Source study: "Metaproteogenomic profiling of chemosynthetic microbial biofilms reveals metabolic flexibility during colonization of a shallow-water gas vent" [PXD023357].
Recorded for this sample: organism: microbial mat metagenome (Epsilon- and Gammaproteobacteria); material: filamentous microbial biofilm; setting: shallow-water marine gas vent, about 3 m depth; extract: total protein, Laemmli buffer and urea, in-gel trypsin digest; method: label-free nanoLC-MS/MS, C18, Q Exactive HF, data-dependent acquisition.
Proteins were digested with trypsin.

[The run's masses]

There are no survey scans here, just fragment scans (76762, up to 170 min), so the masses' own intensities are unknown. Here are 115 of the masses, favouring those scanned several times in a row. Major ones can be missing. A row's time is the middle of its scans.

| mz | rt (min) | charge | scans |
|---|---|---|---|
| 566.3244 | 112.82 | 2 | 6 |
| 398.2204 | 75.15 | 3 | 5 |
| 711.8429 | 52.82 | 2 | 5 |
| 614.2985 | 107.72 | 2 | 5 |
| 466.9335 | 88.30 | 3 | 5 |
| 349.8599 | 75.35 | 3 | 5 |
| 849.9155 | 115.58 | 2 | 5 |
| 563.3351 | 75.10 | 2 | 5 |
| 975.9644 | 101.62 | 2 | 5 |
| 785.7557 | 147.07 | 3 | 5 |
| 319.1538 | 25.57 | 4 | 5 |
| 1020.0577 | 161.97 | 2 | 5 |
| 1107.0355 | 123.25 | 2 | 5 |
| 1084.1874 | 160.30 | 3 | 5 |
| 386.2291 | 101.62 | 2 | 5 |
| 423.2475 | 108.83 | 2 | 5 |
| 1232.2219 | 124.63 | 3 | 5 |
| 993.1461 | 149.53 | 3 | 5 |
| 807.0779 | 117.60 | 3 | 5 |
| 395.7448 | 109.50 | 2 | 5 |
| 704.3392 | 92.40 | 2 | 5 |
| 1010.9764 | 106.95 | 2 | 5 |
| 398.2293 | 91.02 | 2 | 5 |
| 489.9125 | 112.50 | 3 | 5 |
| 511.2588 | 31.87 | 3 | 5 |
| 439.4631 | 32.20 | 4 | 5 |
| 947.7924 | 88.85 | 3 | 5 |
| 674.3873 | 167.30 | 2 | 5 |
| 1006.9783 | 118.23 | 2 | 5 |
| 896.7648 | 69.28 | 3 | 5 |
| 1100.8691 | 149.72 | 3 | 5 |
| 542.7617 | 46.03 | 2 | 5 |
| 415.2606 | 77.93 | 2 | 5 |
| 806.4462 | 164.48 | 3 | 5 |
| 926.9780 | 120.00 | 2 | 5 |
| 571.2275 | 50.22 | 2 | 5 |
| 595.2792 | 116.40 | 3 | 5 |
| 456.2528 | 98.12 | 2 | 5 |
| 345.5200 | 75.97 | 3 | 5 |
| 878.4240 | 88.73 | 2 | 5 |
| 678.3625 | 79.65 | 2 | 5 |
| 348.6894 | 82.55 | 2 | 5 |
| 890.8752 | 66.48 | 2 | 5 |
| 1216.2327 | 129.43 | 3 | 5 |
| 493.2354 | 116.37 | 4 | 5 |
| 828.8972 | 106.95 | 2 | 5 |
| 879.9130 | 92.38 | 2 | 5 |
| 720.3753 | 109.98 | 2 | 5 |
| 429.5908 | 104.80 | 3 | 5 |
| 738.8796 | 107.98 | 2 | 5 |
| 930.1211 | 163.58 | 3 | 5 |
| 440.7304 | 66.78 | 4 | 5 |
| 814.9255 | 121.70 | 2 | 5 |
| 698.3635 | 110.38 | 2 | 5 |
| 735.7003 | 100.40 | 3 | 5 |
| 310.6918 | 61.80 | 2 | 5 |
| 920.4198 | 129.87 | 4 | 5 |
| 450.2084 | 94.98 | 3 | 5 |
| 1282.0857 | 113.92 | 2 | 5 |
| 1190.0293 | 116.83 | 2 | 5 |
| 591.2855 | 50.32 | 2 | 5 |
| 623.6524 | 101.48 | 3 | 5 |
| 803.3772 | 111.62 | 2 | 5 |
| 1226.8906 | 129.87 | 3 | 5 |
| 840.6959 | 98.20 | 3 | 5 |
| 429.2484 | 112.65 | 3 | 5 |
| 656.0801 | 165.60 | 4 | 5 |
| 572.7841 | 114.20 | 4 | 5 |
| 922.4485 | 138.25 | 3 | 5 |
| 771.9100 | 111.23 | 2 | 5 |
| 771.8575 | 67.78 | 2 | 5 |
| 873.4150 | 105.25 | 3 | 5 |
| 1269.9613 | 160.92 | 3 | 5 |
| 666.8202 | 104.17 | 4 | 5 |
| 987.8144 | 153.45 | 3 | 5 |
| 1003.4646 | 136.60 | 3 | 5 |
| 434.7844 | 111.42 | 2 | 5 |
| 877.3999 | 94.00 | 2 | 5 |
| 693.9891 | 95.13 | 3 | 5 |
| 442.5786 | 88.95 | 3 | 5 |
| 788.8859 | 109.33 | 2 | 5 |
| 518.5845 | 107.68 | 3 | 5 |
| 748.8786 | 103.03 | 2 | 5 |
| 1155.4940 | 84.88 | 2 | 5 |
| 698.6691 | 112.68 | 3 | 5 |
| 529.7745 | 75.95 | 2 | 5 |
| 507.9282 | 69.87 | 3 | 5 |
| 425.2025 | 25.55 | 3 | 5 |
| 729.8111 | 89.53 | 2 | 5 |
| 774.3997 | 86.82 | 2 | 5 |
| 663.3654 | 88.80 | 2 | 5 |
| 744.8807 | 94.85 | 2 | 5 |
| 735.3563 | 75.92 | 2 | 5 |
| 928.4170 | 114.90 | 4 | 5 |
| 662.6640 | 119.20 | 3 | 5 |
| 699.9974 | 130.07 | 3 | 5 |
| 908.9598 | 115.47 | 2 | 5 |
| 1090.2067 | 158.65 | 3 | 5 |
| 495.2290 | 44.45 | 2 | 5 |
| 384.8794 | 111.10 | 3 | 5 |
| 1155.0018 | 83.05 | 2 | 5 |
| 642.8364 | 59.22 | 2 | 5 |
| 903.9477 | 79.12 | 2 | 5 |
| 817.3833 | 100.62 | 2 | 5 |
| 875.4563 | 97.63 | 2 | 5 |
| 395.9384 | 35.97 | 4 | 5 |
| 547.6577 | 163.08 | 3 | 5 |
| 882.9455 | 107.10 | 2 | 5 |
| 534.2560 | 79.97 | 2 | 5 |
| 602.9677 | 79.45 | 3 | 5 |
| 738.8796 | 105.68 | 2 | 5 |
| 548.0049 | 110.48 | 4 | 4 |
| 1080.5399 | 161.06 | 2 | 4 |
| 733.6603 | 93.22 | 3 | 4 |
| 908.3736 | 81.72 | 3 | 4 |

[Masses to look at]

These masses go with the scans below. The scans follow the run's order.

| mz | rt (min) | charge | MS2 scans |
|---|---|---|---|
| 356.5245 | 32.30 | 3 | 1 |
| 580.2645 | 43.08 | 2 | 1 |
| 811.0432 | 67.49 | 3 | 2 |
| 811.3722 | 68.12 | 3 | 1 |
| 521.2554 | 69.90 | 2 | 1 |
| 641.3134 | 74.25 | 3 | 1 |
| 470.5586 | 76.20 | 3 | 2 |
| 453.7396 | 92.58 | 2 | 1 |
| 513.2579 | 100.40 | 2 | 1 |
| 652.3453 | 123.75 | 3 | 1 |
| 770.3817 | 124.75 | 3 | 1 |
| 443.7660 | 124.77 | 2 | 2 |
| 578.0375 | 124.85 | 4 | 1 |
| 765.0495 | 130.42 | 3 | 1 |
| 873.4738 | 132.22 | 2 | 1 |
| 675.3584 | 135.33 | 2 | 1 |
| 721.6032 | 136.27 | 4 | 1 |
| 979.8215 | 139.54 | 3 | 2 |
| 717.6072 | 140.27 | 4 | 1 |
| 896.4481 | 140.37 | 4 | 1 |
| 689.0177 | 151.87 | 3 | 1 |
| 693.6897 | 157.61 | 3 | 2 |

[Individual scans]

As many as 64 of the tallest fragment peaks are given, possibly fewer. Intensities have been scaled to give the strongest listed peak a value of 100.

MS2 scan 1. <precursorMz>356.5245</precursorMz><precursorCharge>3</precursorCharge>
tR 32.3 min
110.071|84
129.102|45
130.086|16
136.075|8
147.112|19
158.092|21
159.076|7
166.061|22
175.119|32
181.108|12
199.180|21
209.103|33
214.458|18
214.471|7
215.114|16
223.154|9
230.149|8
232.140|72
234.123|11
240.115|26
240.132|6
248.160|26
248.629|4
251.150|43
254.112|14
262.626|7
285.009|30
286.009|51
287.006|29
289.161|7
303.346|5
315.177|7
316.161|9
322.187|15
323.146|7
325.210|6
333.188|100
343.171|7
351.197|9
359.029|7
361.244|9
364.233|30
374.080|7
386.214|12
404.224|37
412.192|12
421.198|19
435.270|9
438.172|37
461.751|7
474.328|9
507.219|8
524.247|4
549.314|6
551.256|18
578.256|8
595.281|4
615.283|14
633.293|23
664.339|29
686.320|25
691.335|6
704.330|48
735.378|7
Ranking: {"IIHAGGDATGR": 0.98}
Peaks accounted for: 110.071 is immonium H, 158.092 is y1-NH3, 159.076 is int(TG), 175.119 is y1, 181.108 is int(HA-CO), 199.180 is a2, 209.103 is int(HA), 215.114 is y2-NH3, 223.154 is int(IH-CO), 232.140 is y2, 251.150 is int(IH), 315.177 is y3-H2O, 316.161 is y3-NH3, 322.187 is int(IHA), 323.146 is int(HAGG), 333.188 is y3, 364.233 is b3, 386.214 is y4-H2O, 404.224 is y4, 412.192 is y9-H2O++, 421.198 is y9++, 435.270 is b4, 549.314 is b6, 615.283 is y7-H2O, 633.293 is y7, 664.339 is b7, 686.320 is y8-H2O, 704.330 is y8, 735.378 is b8

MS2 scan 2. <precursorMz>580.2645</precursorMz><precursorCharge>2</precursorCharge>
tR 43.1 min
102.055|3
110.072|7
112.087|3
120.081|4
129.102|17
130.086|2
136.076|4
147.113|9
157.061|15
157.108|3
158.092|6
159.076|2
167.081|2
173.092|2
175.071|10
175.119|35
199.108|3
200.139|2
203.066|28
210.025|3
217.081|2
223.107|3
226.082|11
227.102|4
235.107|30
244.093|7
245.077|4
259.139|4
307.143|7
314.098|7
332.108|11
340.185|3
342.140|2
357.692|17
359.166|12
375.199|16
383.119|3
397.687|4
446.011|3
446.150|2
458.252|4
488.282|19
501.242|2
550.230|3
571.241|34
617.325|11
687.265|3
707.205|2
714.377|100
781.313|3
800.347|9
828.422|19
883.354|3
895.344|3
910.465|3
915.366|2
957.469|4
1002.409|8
Ranking: {"SDENPEIAER": 0.99}
Peaks accounted for: 102.055 is immonium E, 112.087 is immonium R-NH3, 157.108 is y1-H2O, 158.092 is y1-NH3, 175.071 is a2, 175.119 is y1, 199.108 is int(PE-CO), 203.066 is b2, 217.081 is int(DE-CO), 226.082 is int(EN-H2O), 227.102 is int(PE), 244.093 is int(EN), 245.077 is int(DE), 314.098 is b3-H2O, 332.108 is b3, 340.185 is int(PEI), 357.692 is y6++, 375.199 is y3, 446.150 is b4, 488.282 is y4, 617.325 is y5, 714.377 is y6, 828.422 is y7, 957.469 is y8

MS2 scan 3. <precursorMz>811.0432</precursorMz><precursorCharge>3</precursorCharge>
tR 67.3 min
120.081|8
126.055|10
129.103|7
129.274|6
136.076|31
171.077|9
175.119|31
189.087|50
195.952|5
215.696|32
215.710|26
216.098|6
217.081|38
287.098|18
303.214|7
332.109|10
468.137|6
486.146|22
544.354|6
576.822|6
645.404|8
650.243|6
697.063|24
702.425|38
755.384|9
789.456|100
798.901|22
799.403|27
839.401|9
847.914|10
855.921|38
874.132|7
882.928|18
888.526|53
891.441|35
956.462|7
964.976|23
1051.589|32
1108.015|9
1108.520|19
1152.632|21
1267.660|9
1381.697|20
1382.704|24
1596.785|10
Ranking: {"SEDGNFANSQNDTYVSGTQIKR": 0.99}
Peaks accounted for: 120.081 is immonium F, 136.076 is immonium Y, 175.119 is y1, 189.087 is a2, 216.098 is int(SQ), 217.081 is b2, 287.098 is int(DGN), 303.214 is y2, 332.109 is b3, 486.146 is b5-NH3, 544.354 is y4, 576.822 is y10++, 645.404 is y5, 650.243 is b6, 702.425 is y6, 755.384 is y13++, 789.456 is y7, 798.901 is y14++, 799.403 is y14++ M+1, 855.921 is y15++, 882.928 is y16-NH3++, 888.526 is y8, 891.441 is y16++, 956.462 is y17-NH3++, 964.976 is y17++, 1051.589 is y9, 1108.015 is y20++, 1108.520 is y20++ M+1, 1152.632 is y10, 1267.660 is y11, 1381.697 is y12, 1382.704 is y12 M+1, 1596.785 is y14

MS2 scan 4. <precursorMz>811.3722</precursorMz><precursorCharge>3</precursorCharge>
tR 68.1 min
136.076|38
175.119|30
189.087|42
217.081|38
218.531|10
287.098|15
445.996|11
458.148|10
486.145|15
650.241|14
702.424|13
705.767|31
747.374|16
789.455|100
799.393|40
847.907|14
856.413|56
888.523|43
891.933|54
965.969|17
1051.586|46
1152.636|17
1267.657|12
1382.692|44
Relative to scan 3, this peptide measures about 0.99 Da heavier. Recurring here: scan 3's b6, y1, y6, y7, y8, y9, y10 and y11. Shifted by that mass, divided by the ion's charge: scan 3's y12 to 1382.692, y14++ to 799.393, y15++ to 856.413, y16++ to 891.933.
Ranking: {"SEDGNFANSQN(+0.98)DTYVSGTQIKR": 0.90, "SEDGNFANSQ(+0.98)NDTYVSGTQIKR": 0.05}
Peaks accounted for (best match): 136.076 is immonium Y, 175.119 is y1, 189.087 is a2, 217.081 is b2, 287.098 is int(DGN), 486.145 is b5-NH3, 650.241 is b6, 702.424 is y6, 789.455 is y7, 799.393 is y14++, 847.907 is y15-NH3++, 856.413 is y15++, 888.523 is y8, 891.933 is y16++, 1051.586 is y9, 1152.636 is y10, 1267.657 is y11, 1382.692 is y12

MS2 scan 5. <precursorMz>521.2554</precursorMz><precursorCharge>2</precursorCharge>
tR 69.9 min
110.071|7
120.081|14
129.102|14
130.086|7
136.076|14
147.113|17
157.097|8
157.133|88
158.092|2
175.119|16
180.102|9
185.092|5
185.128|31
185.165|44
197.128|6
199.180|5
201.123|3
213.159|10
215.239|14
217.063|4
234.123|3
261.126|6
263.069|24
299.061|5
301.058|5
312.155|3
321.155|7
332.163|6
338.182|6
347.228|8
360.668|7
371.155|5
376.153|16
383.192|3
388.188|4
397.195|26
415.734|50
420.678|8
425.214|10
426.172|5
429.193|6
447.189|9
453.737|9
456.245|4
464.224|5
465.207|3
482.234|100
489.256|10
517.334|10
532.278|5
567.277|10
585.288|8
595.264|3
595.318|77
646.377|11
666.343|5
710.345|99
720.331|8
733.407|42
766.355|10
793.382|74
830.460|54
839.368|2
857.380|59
Ranking: {"ALM(+15.99)DLGSYR": 0.99}
Peaks accounted for: 136.076 is immonium Y, 157.133 is a2, 158.092 is y1-NH3, 175.119 is y1, 185.128 is b2, 261.126 is int(LM(+15.99)), 263.069 is int(M(+15.99)D), 321.155 is y2-NH3, 332.163 is b3, 338.182 is y2, 376.153 is int(LM(+15.99)D), 383.192 is b4-CH4SO, 397.195 is y7-CH4SO++, 420.678 is y7-NH3++, 425.214 is y3, 429.193 is y7++, 447.189 is b4, 464.224 is y4-H2O, 465.207 is y4-NH3, 482.234 is y4, 489.256 is parent-CH4SO++, 595.318 is y5, 710.345 is y6, 793.382 is y7-CH4SO, 839.368 is y7-H2O, 857.380 is y7

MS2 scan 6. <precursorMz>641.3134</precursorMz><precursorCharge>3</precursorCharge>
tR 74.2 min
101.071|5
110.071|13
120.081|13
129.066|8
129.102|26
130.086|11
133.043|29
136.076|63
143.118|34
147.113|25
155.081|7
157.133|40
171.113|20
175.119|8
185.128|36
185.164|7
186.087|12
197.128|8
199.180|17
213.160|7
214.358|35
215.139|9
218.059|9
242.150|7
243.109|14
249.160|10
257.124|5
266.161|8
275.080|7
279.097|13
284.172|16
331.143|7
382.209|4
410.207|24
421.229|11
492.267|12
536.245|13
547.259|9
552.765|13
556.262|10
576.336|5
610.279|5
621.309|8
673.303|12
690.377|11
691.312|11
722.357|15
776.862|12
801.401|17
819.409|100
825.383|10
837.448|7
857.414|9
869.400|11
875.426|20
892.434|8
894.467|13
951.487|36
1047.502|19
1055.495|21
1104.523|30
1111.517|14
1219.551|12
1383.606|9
Ranking: {"LAGQGLYDGPMPTEAHHK": 0.99}
Peaks accounted for: 101.071 is immonium Q, 110.071 is immonium H, 129.066 is int(AG), 129.102 is y1-H2O, 130.086 is y1-NH3, 136.076 is immonium Y, 143.118 is int(GL-CO), 147.113 is y1, 155.081 is int(GP), 157.133 is a2, 171.113 is int(GL), 185.128 is b2, 186.087 is int(GQ), 242.150 is b3, 243.109 is int(GQG), 257.124 is int(AGQ), 266.161 is y2-H2O, 279.097 is int(YD), 284.172 is y2, 410.207 is y7++, 421.229 is y3, 492.267 is y4, 536.245 is int(PTEAH), 552.765 is y10++, 610.279 is y11++, 621.309 is y5, 673.303 is int(PTEAHH), 722.357 is y6, 776.862 is y14++, 801.401 is y7-H2O, 819.409 is y7, 857.414 is b9-H2O, 869.400 is y16++, 875.426 is b9, 1047.502 is y9, 1104.523 is y10, 1219.551 is y11

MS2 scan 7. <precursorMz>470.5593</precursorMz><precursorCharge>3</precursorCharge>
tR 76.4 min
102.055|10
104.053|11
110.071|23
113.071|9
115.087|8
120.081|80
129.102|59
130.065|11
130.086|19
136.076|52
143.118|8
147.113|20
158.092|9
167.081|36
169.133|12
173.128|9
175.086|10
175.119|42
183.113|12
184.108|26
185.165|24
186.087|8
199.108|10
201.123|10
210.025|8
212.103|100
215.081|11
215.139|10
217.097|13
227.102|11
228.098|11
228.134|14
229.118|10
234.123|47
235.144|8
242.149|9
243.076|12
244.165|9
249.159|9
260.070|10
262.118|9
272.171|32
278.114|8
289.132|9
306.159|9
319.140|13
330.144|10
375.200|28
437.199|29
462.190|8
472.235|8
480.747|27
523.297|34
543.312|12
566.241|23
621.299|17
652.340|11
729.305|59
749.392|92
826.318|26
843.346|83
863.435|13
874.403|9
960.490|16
Ranking: {"NFGMPNPEGYRK": 0.99}
Peaks accounted for: 102.055 is immonium E, 104.053 is immonium M, 120.081 is immonium F, 129.102 is y1-H2O, 130.086 is y1-NH3, 136.076 is immonium Y, 147.113 is y1, 234.123 is a2, 262.118 is b2, 319.140 is b3, 375.200 is y6++, 472.235 is y8-NH3++, 480.747 is y8++, 523.297 is y4, 652.340 is y5, 749.392 is y6, 863.435 is y7, 960.490 is y8

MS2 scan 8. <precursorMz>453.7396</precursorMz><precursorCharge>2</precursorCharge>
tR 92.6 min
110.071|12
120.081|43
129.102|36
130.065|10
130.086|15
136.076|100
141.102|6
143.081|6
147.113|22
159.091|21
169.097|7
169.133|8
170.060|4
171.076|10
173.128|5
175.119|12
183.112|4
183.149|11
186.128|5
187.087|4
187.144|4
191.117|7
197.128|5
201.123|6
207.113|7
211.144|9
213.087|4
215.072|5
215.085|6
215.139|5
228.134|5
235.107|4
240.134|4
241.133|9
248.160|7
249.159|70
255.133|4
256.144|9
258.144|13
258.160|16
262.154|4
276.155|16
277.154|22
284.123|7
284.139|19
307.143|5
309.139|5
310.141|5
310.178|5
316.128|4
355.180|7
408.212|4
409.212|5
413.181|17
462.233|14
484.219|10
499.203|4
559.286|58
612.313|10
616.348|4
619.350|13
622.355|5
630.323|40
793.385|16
Ranking: {"LYAPWEK": 0.50, "IYAPWEK": 0.50}
Peaks accounted for (best match): 129.102 is y1-H2O, 130.086 is y1-NH3, 136.076 is immonium Y, 141.102 is int(AP-CO), 147.113 is y1, 159.091 is immonium W, 169.097 is int(AP), 207.113 is int(YA-CO), 235.107 is int(YA), 249.159 is a2, 256.144 is int(PW-CO), 258.144 is y2-H2O, 276.155 is y2, 277.154 is b2, 284.139 is int(PW), 316.128 is int(WE), 413.181 is int(PWE), 462.233 is y3, 484.219 is int(APWE), 559.286 is y4, 612.313 is y5-H2O, 630.323 is y5, 793.385 is y6

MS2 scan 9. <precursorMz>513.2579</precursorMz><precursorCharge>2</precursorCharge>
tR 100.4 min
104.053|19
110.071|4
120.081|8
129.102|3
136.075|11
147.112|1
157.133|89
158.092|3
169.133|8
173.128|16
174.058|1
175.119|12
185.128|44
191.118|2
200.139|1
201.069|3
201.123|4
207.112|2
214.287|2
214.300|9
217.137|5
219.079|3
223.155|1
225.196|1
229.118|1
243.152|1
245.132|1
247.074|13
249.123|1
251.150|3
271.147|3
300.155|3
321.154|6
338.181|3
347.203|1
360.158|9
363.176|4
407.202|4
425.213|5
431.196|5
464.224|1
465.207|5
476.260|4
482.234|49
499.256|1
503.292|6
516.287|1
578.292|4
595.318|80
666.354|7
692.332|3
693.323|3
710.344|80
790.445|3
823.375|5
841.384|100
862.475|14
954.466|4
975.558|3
Against scan 5, this peptide measures about 16.00 Da lighter. The peaks in common include that scan's b2, y1, y2, y3, y4, y5 and y6. Shifted by that mass: that scan's b4 to 431.196, y7 to 841.384.
Ranking: {"ALMDLGSYR": 0.99}
Peaks accounted for: 104.053 is immonium M, 136.075 is immonium Y, 157.133 is a2, 158.092 is y1-NH3, 175.119 is y1, 185.128 is b2, 201.123 is int(DL-CO), 217.137 is int(LM-CO), 219.079 is int(MD-CO), 229.118 is int(DL), 245.132 is int(LM), 247.074 is int(MD), 321.154 is y2-NH3, 338.181 is y2, 360.158 is int(LMD), 407.202 is y3-H2O, 425.213 is y3, 431.196 is b4, 464.224 is y4-H2O, 465.207 is y4-NH3, 482.234 is y4, 578.292 is y5-NH3, 595.318 is y5, 692.332 is y6-H2O, 693.323 is y6-NH3, 710.344 is y6, 823.375 is y7-H2O, 841.384 is y7, 954.466 is y8

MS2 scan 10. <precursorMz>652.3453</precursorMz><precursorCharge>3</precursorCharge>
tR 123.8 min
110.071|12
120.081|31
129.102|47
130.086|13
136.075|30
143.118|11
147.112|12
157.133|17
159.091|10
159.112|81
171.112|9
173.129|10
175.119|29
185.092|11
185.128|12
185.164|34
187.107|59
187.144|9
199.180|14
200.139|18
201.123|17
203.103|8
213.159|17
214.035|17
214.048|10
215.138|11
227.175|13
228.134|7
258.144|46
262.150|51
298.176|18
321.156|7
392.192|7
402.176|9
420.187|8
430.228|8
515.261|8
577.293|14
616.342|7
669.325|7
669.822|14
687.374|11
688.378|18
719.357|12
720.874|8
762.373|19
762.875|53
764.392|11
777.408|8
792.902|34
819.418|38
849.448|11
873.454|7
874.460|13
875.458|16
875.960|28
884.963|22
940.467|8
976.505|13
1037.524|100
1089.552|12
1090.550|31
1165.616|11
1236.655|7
Ranking: {"SVALGSGFAKPYSLSIDSR": 0.99}
Peaks accounted for: 120.081 is immonium F, 136.075 is immonium Y, 143.118 is int(VA-CO), 157.133 is int(AL-CO), 159.112 is a2, 171.112 is int(VA), 173.129 is int(SL-CO), 175.119 is y1, 185.128 is int(AL), 187.107 is b2, 200.139 is int(AK), 201.123 is int(SL), 258.144 is b3, 262.150 is y2, 577.293 is y5, 720.874 is y13++, 764.392 is y14++, 777.408 is y7, 792.902 is y15++, 849.448 is y16++, 875.960 is y17-H2O++, 884.963 is y17++, 940.467 is y8, 1037.524 is y9, 1165.616 is y10, 1236.655 is y11

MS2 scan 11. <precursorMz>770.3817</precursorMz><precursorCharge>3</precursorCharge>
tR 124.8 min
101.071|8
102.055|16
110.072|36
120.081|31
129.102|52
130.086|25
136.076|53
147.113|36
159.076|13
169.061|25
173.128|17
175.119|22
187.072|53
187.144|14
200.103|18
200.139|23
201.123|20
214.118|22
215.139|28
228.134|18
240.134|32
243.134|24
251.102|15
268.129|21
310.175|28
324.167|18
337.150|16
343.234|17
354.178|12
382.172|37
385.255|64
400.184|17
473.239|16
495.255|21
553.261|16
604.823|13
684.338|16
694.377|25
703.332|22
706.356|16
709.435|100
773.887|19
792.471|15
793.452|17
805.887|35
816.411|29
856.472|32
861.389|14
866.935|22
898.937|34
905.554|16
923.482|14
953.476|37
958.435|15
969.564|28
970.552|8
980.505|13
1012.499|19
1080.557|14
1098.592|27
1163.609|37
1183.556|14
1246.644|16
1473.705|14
Ranking: {"EGVNISVHYM(+15.99)PLHLTEYYK": 0.99}
Peaks accounted for: 102.055 is a1, 110.072 is immonium H, 129.102 is y1-H2O, 130.086 is y1-NH3, 136.076 is immonium Y, 147.113 is y1, 159.076 is a2, 169.061 is b2-H2O, 187.072 is b2, 268.129 is b3-H2O, 310.175 is y2, 324.167 is int(SVH), 382.172 is b4-H2O, 400.184 is b4, 473.239 is y3, 495.255 is b5-H2O, 703.332 is y5, 773.887 is y12-CH4SO++, 805.887 is y12++, 816.411 is y6, 866.935 is y14-CH4SO++, 898.937 is y14++, 953.476 is y7, 980.505 is y16-CH4SO++, 1012.499 is y16++, 1163.609 is y9, 1246.644 is y10-CH4SO, 1473.705 is y11

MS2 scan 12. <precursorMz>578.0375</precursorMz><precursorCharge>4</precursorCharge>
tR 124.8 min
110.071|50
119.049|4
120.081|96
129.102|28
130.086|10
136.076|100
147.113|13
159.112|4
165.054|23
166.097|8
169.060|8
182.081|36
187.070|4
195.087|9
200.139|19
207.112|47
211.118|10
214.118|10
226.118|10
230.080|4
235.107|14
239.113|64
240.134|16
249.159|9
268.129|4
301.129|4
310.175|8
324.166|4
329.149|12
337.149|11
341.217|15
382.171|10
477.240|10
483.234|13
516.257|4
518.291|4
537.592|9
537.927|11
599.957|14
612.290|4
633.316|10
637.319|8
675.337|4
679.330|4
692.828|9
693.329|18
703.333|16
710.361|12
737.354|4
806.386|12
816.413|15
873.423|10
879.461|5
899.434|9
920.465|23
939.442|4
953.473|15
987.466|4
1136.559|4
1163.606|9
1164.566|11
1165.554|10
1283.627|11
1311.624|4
The same neutral mass as scan 11, at another charge and at about the same time. The peaks in common include scan 11's b2, y1, y2, y5, y6, y7 and y9.
Ranking: {"EGVNISVHYM(+15.99)PLHLTEYYK": 0.99}
Peaks accounted for: 110.071 is immonium H, 129.102 is y1-H2O, 130.086 is y1-NH3, 136.076 is immonium Y, 147.113 is y1, 169.060 is b2-H2O, 187.070 is b2, 268.129 is b3-H2O, 310.175 is y2, 324.166 is int(SVH), 382.171 is b4-H2O, 477.240 is y7++, 537.592 is y12+++, 537.927 is y12+++ M+1, 637.319 is y15+++, 675.337 is y16+++, 703.333 is y5, 737.354 is y11++, 816.413 is y6, 953.473 is y7, 1163.606 is y9

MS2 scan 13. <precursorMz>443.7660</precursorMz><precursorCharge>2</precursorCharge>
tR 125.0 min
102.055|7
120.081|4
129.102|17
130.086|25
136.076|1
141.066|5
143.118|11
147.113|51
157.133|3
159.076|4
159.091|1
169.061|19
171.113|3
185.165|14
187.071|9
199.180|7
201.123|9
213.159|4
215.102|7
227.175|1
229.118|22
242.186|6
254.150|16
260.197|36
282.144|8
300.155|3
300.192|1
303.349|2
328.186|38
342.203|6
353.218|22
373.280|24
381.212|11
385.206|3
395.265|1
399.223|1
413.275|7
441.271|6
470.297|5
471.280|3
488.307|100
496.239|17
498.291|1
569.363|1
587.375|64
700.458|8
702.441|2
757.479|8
Ranking: {"EGLVDLIK": 0.99}
Peaks accounted for: 102.055 is a1, 129.102 is y1-H2O, 130.086 is y1-NH3, 143.118 is int(GL-CO), 147.113 is y1, 159.076 is a2, 169.061 is b2-H2O, 171.113 is int(GL), 185.165 is int(LV-CO), 187.071 is b2, 199.180 is int(LI-CO), 201.123 is int(DL-CO), 213.159 is int(LV), 215.102 is int(VD), 227.175 is int(LI), 229.118 is int(DL), 242.186 is y2-H2O, 260.197 is y2, 282.144 is b3-H2O, 300.155 is b3, 328.186 is int(LVD), 342.203 is int(DLI), 373.280 is y3, 381.212 is b4-H2O, 385.206 is int(GLVD), 399.223 is b4, 441.271 is int(LVDL), 470.297 is y4-H2O, 471.280 is y4-NH3, 488.307 is y4, 496.239 is b5-H2O, 569.363 is y5-H2O, 587.375 is y5, 700.458 is y6, 757.479 is y7

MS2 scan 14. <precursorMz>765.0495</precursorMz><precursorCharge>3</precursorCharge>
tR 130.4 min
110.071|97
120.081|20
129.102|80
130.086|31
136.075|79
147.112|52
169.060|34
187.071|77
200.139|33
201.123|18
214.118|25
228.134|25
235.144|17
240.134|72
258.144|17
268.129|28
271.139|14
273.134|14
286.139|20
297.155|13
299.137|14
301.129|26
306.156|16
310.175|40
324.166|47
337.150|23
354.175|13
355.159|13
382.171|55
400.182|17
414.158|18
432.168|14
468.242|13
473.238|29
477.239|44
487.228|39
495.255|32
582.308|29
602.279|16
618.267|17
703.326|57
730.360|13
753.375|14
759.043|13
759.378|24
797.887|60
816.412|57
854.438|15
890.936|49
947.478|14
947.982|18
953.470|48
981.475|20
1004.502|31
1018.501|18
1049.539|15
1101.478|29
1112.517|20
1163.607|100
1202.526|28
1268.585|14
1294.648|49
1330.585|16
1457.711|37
Relative to scan 12, the neutral mass is about 15.99 Da lighter. Recurring here: that scan's b2, y1, y2, y5, y6, y7, y7++ and y9.
Ranking: {"EGVNISVHYMPLHLTEYYK": 0.99}
Peaks accounted for: 110.071 is immonium H, 129.102 is y1-H2O, 130.086 is y1-NH3, 136.075 is immonium Y, 147.112 is y1, 169.060 is b2-H2O, 187.071 is b2, 200.139 is int(NI-CO), 201.123 is int(IS), 214.118 is int(VN), 228.134 is int(NI), 258.144 is a3, 268.129 is b3-H2O, 271.139 is int(GVN), 273.134 is int(HY-CO), 286.139 is b3, 301.129 is int(HY), 306.156 is int(SVH-H2O), 310.175 is y2, 324.166 is int(SVH), 382.171 is b4-H2O, 400.182 is b4, 432.168 is int(HYM), 473.238 is y3, 477.239 is y7++, 487.228 is int(SVHY), 495.255 is b5-H2O, 582.308 is y9++, 602.279 is y4, 703.326 is y5, 730.360 is b13-H2O++, 759.043 is parent-H2O+++, 759.378 is parent-NH3+++, 797.887 is y12++, 816.412 is y6, 890.936 is y14++, 947.478 is y15++, 947.982 is y15++ M+1, 953.470 is y7, 981.475 is b9-H2O, 1004.502 is y16++, 1112.517 is b10-H2O, 1163.607 is y9, 1294.648 is y10, 1457.711 is y11

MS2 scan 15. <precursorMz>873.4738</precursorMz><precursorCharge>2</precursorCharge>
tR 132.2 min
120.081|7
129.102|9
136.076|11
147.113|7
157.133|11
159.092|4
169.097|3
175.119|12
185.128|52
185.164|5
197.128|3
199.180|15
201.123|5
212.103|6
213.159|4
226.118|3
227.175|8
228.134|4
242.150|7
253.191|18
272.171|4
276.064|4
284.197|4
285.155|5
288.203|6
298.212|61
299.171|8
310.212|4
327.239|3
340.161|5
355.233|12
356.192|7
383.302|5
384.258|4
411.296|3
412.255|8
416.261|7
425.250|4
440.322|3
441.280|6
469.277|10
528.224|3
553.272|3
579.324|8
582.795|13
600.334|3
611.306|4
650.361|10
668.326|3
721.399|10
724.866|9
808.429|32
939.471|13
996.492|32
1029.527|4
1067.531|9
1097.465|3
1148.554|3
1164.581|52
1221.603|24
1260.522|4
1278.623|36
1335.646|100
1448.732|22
Ranking: not identified

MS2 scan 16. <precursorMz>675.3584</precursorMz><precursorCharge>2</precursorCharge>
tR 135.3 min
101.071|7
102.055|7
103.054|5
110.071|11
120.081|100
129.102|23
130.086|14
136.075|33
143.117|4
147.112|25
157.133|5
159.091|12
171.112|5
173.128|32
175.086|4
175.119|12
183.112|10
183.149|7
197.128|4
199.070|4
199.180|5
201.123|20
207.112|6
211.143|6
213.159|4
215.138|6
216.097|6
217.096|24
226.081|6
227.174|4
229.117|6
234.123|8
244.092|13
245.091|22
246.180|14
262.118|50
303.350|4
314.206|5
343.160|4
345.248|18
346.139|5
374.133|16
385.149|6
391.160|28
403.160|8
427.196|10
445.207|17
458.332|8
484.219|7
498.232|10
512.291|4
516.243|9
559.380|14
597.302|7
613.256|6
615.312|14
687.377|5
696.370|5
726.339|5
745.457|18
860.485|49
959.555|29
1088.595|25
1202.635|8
Ranking: {"FNEVDWTLVVK": 0.99}
Peaks accounted for: 102.055 is immonium E, 120.081 is immonium F, 129.102 is y1-H2O, 130.086 is y1-NH3, 147.112 is y1, 159.091 is immonium W, 197.128 is int(TL-H2O), 201.123 is int(EV-CO), 213.159 is int(LV), 215.138 is int(TL), 216.097 is int(NE-CO), 226.081 is int(NE-H2O), 229.117 is int(EV), 234.123 is a2, 244.092 is int(NE), 245.091 is b2-NH3, 246.180 is y2, 262.118 is b2, 314.206 is int(TLV), 343.160 is int(NEV), 345.248 is y3, 374.133 is b3-NH3, 385.149 is int(DWT-H2O), 391.160 is b3, 403.160 is int(DWT), 458.332 is y4, 516.243 is int(DWTL), 559.380 is y5, 745.457 is y6, 860.485 is y7, 959.555 is y8, 1088.595 is y9, 1202.635 is y10

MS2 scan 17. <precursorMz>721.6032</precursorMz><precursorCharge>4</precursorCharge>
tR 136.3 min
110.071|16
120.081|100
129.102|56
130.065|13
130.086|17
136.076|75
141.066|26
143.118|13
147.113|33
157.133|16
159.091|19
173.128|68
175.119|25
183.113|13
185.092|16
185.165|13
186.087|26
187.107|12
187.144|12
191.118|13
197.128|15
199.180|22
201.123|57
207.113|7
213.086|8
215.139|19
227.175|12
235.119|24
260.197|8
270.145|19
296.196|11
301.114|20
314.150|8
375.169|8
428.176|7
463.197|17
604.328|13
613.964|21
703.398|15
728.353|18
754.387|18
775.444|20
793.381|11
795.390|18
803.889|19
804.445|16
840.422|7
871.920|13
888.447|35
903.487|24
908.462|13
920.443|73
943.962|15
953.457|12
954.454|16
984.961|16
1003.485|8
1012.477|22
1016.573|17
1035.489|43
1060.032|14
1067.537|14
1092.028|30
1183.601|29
Ranking: {"GGADSLSILTEPHFFQGDKEYLGM(+15.99)VR": 0.90}
Peaks accounted for: 110.071 is immonium H, 120.081 is immonium F, 136.076 is immonium Y, 175.119 is y1, 186.087 is b3, 301.114 is b4, 613.964 is y15+++, 728.353 is y18+++, 754.387 is y6, 871.920 is y14++, 888.447 is y15-CH4SO++, 920.443 is y15++, 984.961 is y16++, 1003.485 is y17-CH4SO++, 1035.489 is y17++, 1060.032 is y18-CH4SO++, 1092.028 is y18++

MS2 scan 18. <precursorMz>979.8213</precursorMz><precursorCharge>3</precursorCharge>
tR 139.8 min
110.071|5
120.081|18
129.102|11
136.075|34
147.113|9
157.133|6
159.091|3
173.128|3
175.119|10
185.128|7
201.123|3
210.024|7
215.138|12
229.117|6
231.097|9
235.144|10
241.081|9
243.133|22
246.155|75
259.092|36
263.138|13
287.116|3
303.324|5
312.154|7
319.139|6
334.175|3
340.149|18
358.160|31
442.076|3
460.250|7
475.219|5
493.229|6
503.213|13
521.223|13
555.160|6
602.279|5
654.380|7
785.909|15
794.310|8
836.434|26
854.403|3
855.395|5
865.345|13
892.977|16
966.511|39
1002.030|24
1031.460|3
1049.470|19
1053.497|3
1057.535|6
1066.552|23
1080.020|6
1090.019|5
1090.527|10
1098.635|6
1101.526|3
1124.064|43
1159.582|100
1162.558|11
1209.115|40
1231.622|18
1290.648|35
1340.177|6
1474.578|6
Ranking: {"EEVYVADEAFLTGTAAEITPVRDVDAR": 0.99}
Peaks accounted for: 120.081 is immonium F, 136.075 is immonium Y, 175.119 is y1, 201.123 is int(EV-CO), 215.138 is int(LT), 229.117 is int(EV), 231.097 is a2, 235.144 is int(VY-CO), 241.081 is b2-H2O, 243.133 is int(EI), 246.155 is y2, 259.092 is b2, 263.138 is int(VY), 334.175 is int(YVA), 340.149 is b3-H2O, 358.160 is b3, 460.250 is y4, 493.229 is a4, 503.213 is b4-H2O, 521.223 is b4, 602.279 is b5-H2O, 785.909 is y15++, 836.434 is y16++, 892.977 is y17++, 966.511 is y18++, 1002.030 is y19++, 1057.535 is y20-H2O++, 1066.552 is y20++, 1124.064 is y21++, 1159.582 is y22++, 1209.115 is y23++, 1290.648 is y24++, 1340.177 is y25++

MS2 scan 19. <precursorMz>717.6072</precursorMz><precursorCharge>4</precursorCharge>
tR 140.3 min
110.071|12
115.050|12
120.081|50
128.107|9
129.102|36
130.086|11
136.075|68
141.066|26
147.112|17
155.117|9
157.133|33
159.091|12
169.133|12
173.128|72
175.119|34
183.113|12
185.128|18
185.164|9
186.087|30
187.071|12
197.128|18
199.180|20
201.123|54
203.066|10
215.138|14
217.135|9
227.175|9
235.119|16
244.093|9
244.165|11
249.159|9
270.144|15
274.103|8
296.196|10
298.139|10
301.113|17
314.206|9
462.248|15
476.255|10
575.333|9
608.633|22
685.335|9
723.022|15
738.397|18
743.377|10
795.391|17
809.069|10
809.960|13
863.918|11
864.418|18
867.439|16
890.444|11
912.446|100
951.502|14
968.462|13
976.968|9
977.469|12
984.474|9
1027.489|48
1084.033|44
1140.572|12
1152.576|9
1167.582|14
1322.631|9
Against scan 17, the neutral mass is about 15.98 Da lighter. Recurring here: that scan's b3, b4 and y1. Moved by the same mass, divided by the ion's charge: scan 17's y6 to 738.397, y14++ to 863.918, y15++ to 912.446, y15+++ to 608.633, y16++ to 976.968.
Ranking: {"GGADSLSILTEPHFFQGDKEYLGMVR": 0.99}
Peaks accounted for: 110.071 is immonium H, 115.050 is b2, 120.081 is immonium F, 136.075 is immonium Y, 173.128 is int(SL-CO), 175.119 is y1, 183.113 is int(SL-H2O), 186.087 is b3, 187.071 is int(AD), 197.128 is int(LT-H2O), 199.180 is int(IL-CO), 201.123 is int(SL), 203.066 is int(DS), 215.138 is int(LT), 227.175 is int(IL), 235.119 is int(PH), 244.093 is int(GAD), 274.103 is int(ADS), 296.196 is int(LSI-H2O), 301.113 is b4, 314.206 is int(LSI), 462.248 is y4, 575.333 is y5, 608.633 is y15+++, 685.335 is y17+++, 723.022 is y18+++, 738.397 is y6, 795.391 is y13++, 863.918 is y14++, 864.418 is y14++ M+1, 867.439 is y7, 912.446 is y15++, 968.462 is y16-NH3++, 976.968 is y16++, 977.469 is y16++ M+1, 1027.489 is y17++, 1084.033 is y18++, 1140.572 is y19++, 1167.582 is y10

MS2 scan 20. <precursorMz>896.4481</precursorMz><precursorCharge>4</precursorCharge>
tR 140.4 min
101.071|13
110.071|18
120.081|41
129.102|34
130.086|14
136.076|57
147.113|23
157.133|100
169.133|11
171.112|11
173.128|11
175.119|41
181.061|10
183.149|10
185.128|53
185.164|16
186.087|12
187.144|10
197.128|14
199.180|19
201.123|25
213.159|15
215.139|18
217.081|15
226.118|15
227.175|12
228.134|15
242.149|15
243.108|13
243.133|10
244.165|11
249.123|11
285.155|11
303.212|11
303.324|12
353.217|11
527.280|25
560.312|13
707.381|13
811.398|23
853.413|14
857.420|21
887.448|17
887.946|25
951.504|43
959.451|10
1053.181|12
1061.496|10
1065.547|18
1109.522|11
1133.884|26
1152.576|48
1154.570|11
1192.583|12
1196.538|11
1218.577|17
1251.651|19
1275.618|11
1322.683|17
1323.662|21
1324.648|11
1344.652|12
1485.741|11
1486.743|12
Ranking: {"ALGGQGAVTAAHIAATAADTEGYYAVSNPFFGAEKR": 0.90}
Peaks accounted for: 101.071 is immonium Q, 110.071 is immonium H, 120.081 is immonium F, 136.076 is immonium Y, 157.133 is a2, 171.112 is int(LG), 173.128 is int(VT-CO), 175.119 is y1, 185.128 is b2, 186.087 is int(GQ), 201.123 is int(VT), 217.081 is int(DT), 228.134 is int(LGG), 242.149 is b3, 243.108 is int(GGQ), 303.212 is y2, 560.312 is y5, 707.381 is y6, 853.413 is y15++, 951.504 is y8, 1061.496 is y19++, 1065.547 is y9, 1152.576 is y10, 1218.577 is y23++, 1251.651 is y11, 1322.683 is y12, 1485.741 is y13, 1486.743 is y13 M+1

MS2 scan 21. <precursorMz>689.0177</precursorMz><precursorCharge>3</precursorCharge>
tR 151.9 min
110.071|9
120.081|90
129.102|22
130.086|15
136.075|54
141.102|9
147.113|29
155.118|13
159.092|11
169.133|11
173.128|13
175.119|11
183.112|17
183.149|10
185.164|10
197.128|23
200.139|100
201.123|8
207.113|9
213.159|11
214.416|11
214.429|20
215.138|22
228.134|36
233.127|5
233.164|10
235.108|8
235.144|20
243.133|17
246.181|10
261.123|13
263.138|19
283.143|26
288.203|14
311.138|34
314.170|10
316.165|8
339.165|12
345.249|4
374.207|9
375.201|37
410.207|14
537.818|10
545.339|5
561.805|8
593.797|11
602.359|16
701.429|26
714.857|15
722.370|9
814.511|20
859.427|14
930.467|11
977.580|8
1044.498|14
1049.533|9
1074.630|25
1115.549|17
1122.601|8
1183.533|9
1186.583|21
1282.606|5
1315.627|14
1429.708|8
Ranking: {"NLFYVLEAADAHFNDVVK": 0.99}
Peaks accounted for: 110.071 is immonium H, 120.081 is immonium F, 129.102 is y1-H2O, 130.086 is y1-NH3, 136.075 is immonium Y, 147.113 is y1, 173.128 is y3++, 185.164 is int(VL-CO), 200.139 is a2, 213.159 is int(VL), 215.138 is int(LE-CO), 228.134 is b2, 235.144 is int(YV-CO), 243.133 is int(LE), 246.181 is y2, 263.138 is int(YV), 283.143 is int(FY-CO), 311.138 is int(FY), 314.170 is int(LEA), 345.249 is y3, 375.201 is b3, 410.207 is int(FYV), 593.797 is y11++, 714.857 is y13++, 1115.549 is y10, 1186.583 is y11, 1315.627 is y12

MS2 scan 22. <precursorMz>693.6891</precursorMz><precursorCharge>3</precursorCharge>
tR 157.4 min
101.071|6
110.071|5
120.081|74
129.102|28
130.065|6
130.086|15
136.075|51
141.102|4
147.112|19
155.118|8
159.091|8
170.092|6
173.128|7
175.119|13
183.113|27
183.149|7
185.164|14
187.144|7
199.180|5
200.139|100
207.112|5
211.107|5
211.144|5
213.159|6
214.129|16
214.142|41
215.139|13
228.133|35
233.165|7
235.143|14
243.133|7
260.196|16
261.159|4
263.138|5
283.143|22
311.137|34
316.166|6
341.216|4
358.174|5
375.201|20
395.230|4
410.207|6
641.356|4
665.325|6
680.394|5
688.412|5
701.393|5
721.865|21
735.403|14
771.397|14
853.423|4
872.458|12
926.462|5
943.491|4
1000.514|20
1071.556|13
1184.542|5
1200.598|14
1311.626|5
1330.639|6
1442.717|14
Ranking: unidentified

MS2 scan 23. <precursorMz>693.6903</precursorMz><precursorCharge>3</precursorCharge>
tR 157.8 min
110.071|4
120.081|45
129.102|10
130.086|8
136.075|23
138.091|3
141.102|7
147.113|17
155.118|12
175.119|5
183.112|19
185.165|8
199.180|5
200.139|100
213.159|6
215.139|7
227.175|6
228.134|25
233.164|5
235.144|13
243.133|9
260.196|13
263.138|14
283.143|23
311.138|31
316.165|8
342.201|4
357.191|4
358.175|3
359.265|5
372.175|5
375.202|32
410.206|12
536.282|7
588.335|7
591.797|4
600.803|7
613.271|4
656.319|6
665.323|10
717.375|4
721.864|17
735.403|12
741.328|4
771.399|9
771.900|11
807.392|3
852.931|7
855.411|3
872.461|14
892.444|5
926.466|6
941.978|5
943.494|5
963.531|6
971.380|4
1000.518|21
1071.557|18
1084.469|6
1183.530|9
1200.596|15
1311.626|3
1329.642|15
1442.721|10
Ranking: none found

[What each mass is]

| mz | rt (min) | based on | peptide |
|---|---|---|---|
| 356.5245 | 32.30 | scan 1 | IIHAGGDATGR |
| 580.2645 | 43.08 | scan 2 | SDENPEIAER |
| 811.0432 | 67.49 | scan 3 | SEDGNFANSQNDTYVSGTQIKR |
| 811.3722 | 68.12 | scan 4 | SEDGNFANSQN(+0.98)DTYVSGTQIKR (site uncertain) |
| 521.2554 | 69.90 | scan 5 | ALM(+15.99)DLGSYR |
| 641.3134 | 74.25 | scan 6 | LAGQGLYDGPMPTEAHHK |
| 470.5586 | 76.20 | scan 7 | NFGMPNPEGYRK |
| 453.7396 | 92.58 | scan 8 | LYAPWEK (I or L uncertain) |
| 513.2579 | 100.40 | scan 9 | ALMDLGSYR |
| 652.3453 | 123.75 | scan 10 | SVALGSGFAKPYSLSIDSR |
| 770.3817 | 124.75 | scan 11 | EGVNISVHYM(+15.99)PLHLTEYYK |
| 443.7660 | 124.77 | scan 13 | EGLVDLIK |
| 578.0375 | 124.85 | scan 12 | EGVNISVHYM(+15.99)PLHLTEYYK |
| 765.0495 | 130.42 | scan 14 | EGVNISVHYMPLHLTEYYK |
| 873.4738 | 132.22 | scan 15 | unknown |
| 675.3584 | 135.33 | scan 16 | FNEVDWTLVVK |
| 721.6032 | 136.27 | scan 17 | GGADSLSILTEPHFFQGDKEYLGM(+15.99)VR |
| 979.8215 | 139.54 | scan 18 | EEVYVADEAFLTGTAAEITPVRDVDAR |
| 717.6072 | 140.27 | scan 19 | GGADSLSILTEPHFFQGDKEYLGMVR |
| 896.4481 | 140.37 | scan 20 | ALGGQGAVTAAHIAATAADTEGYYAVSNPFFGAEKR |
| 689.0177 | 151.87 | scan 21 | NLFYVLEAADAHFNDVVK |
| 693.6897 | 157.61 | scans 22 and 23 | unknown |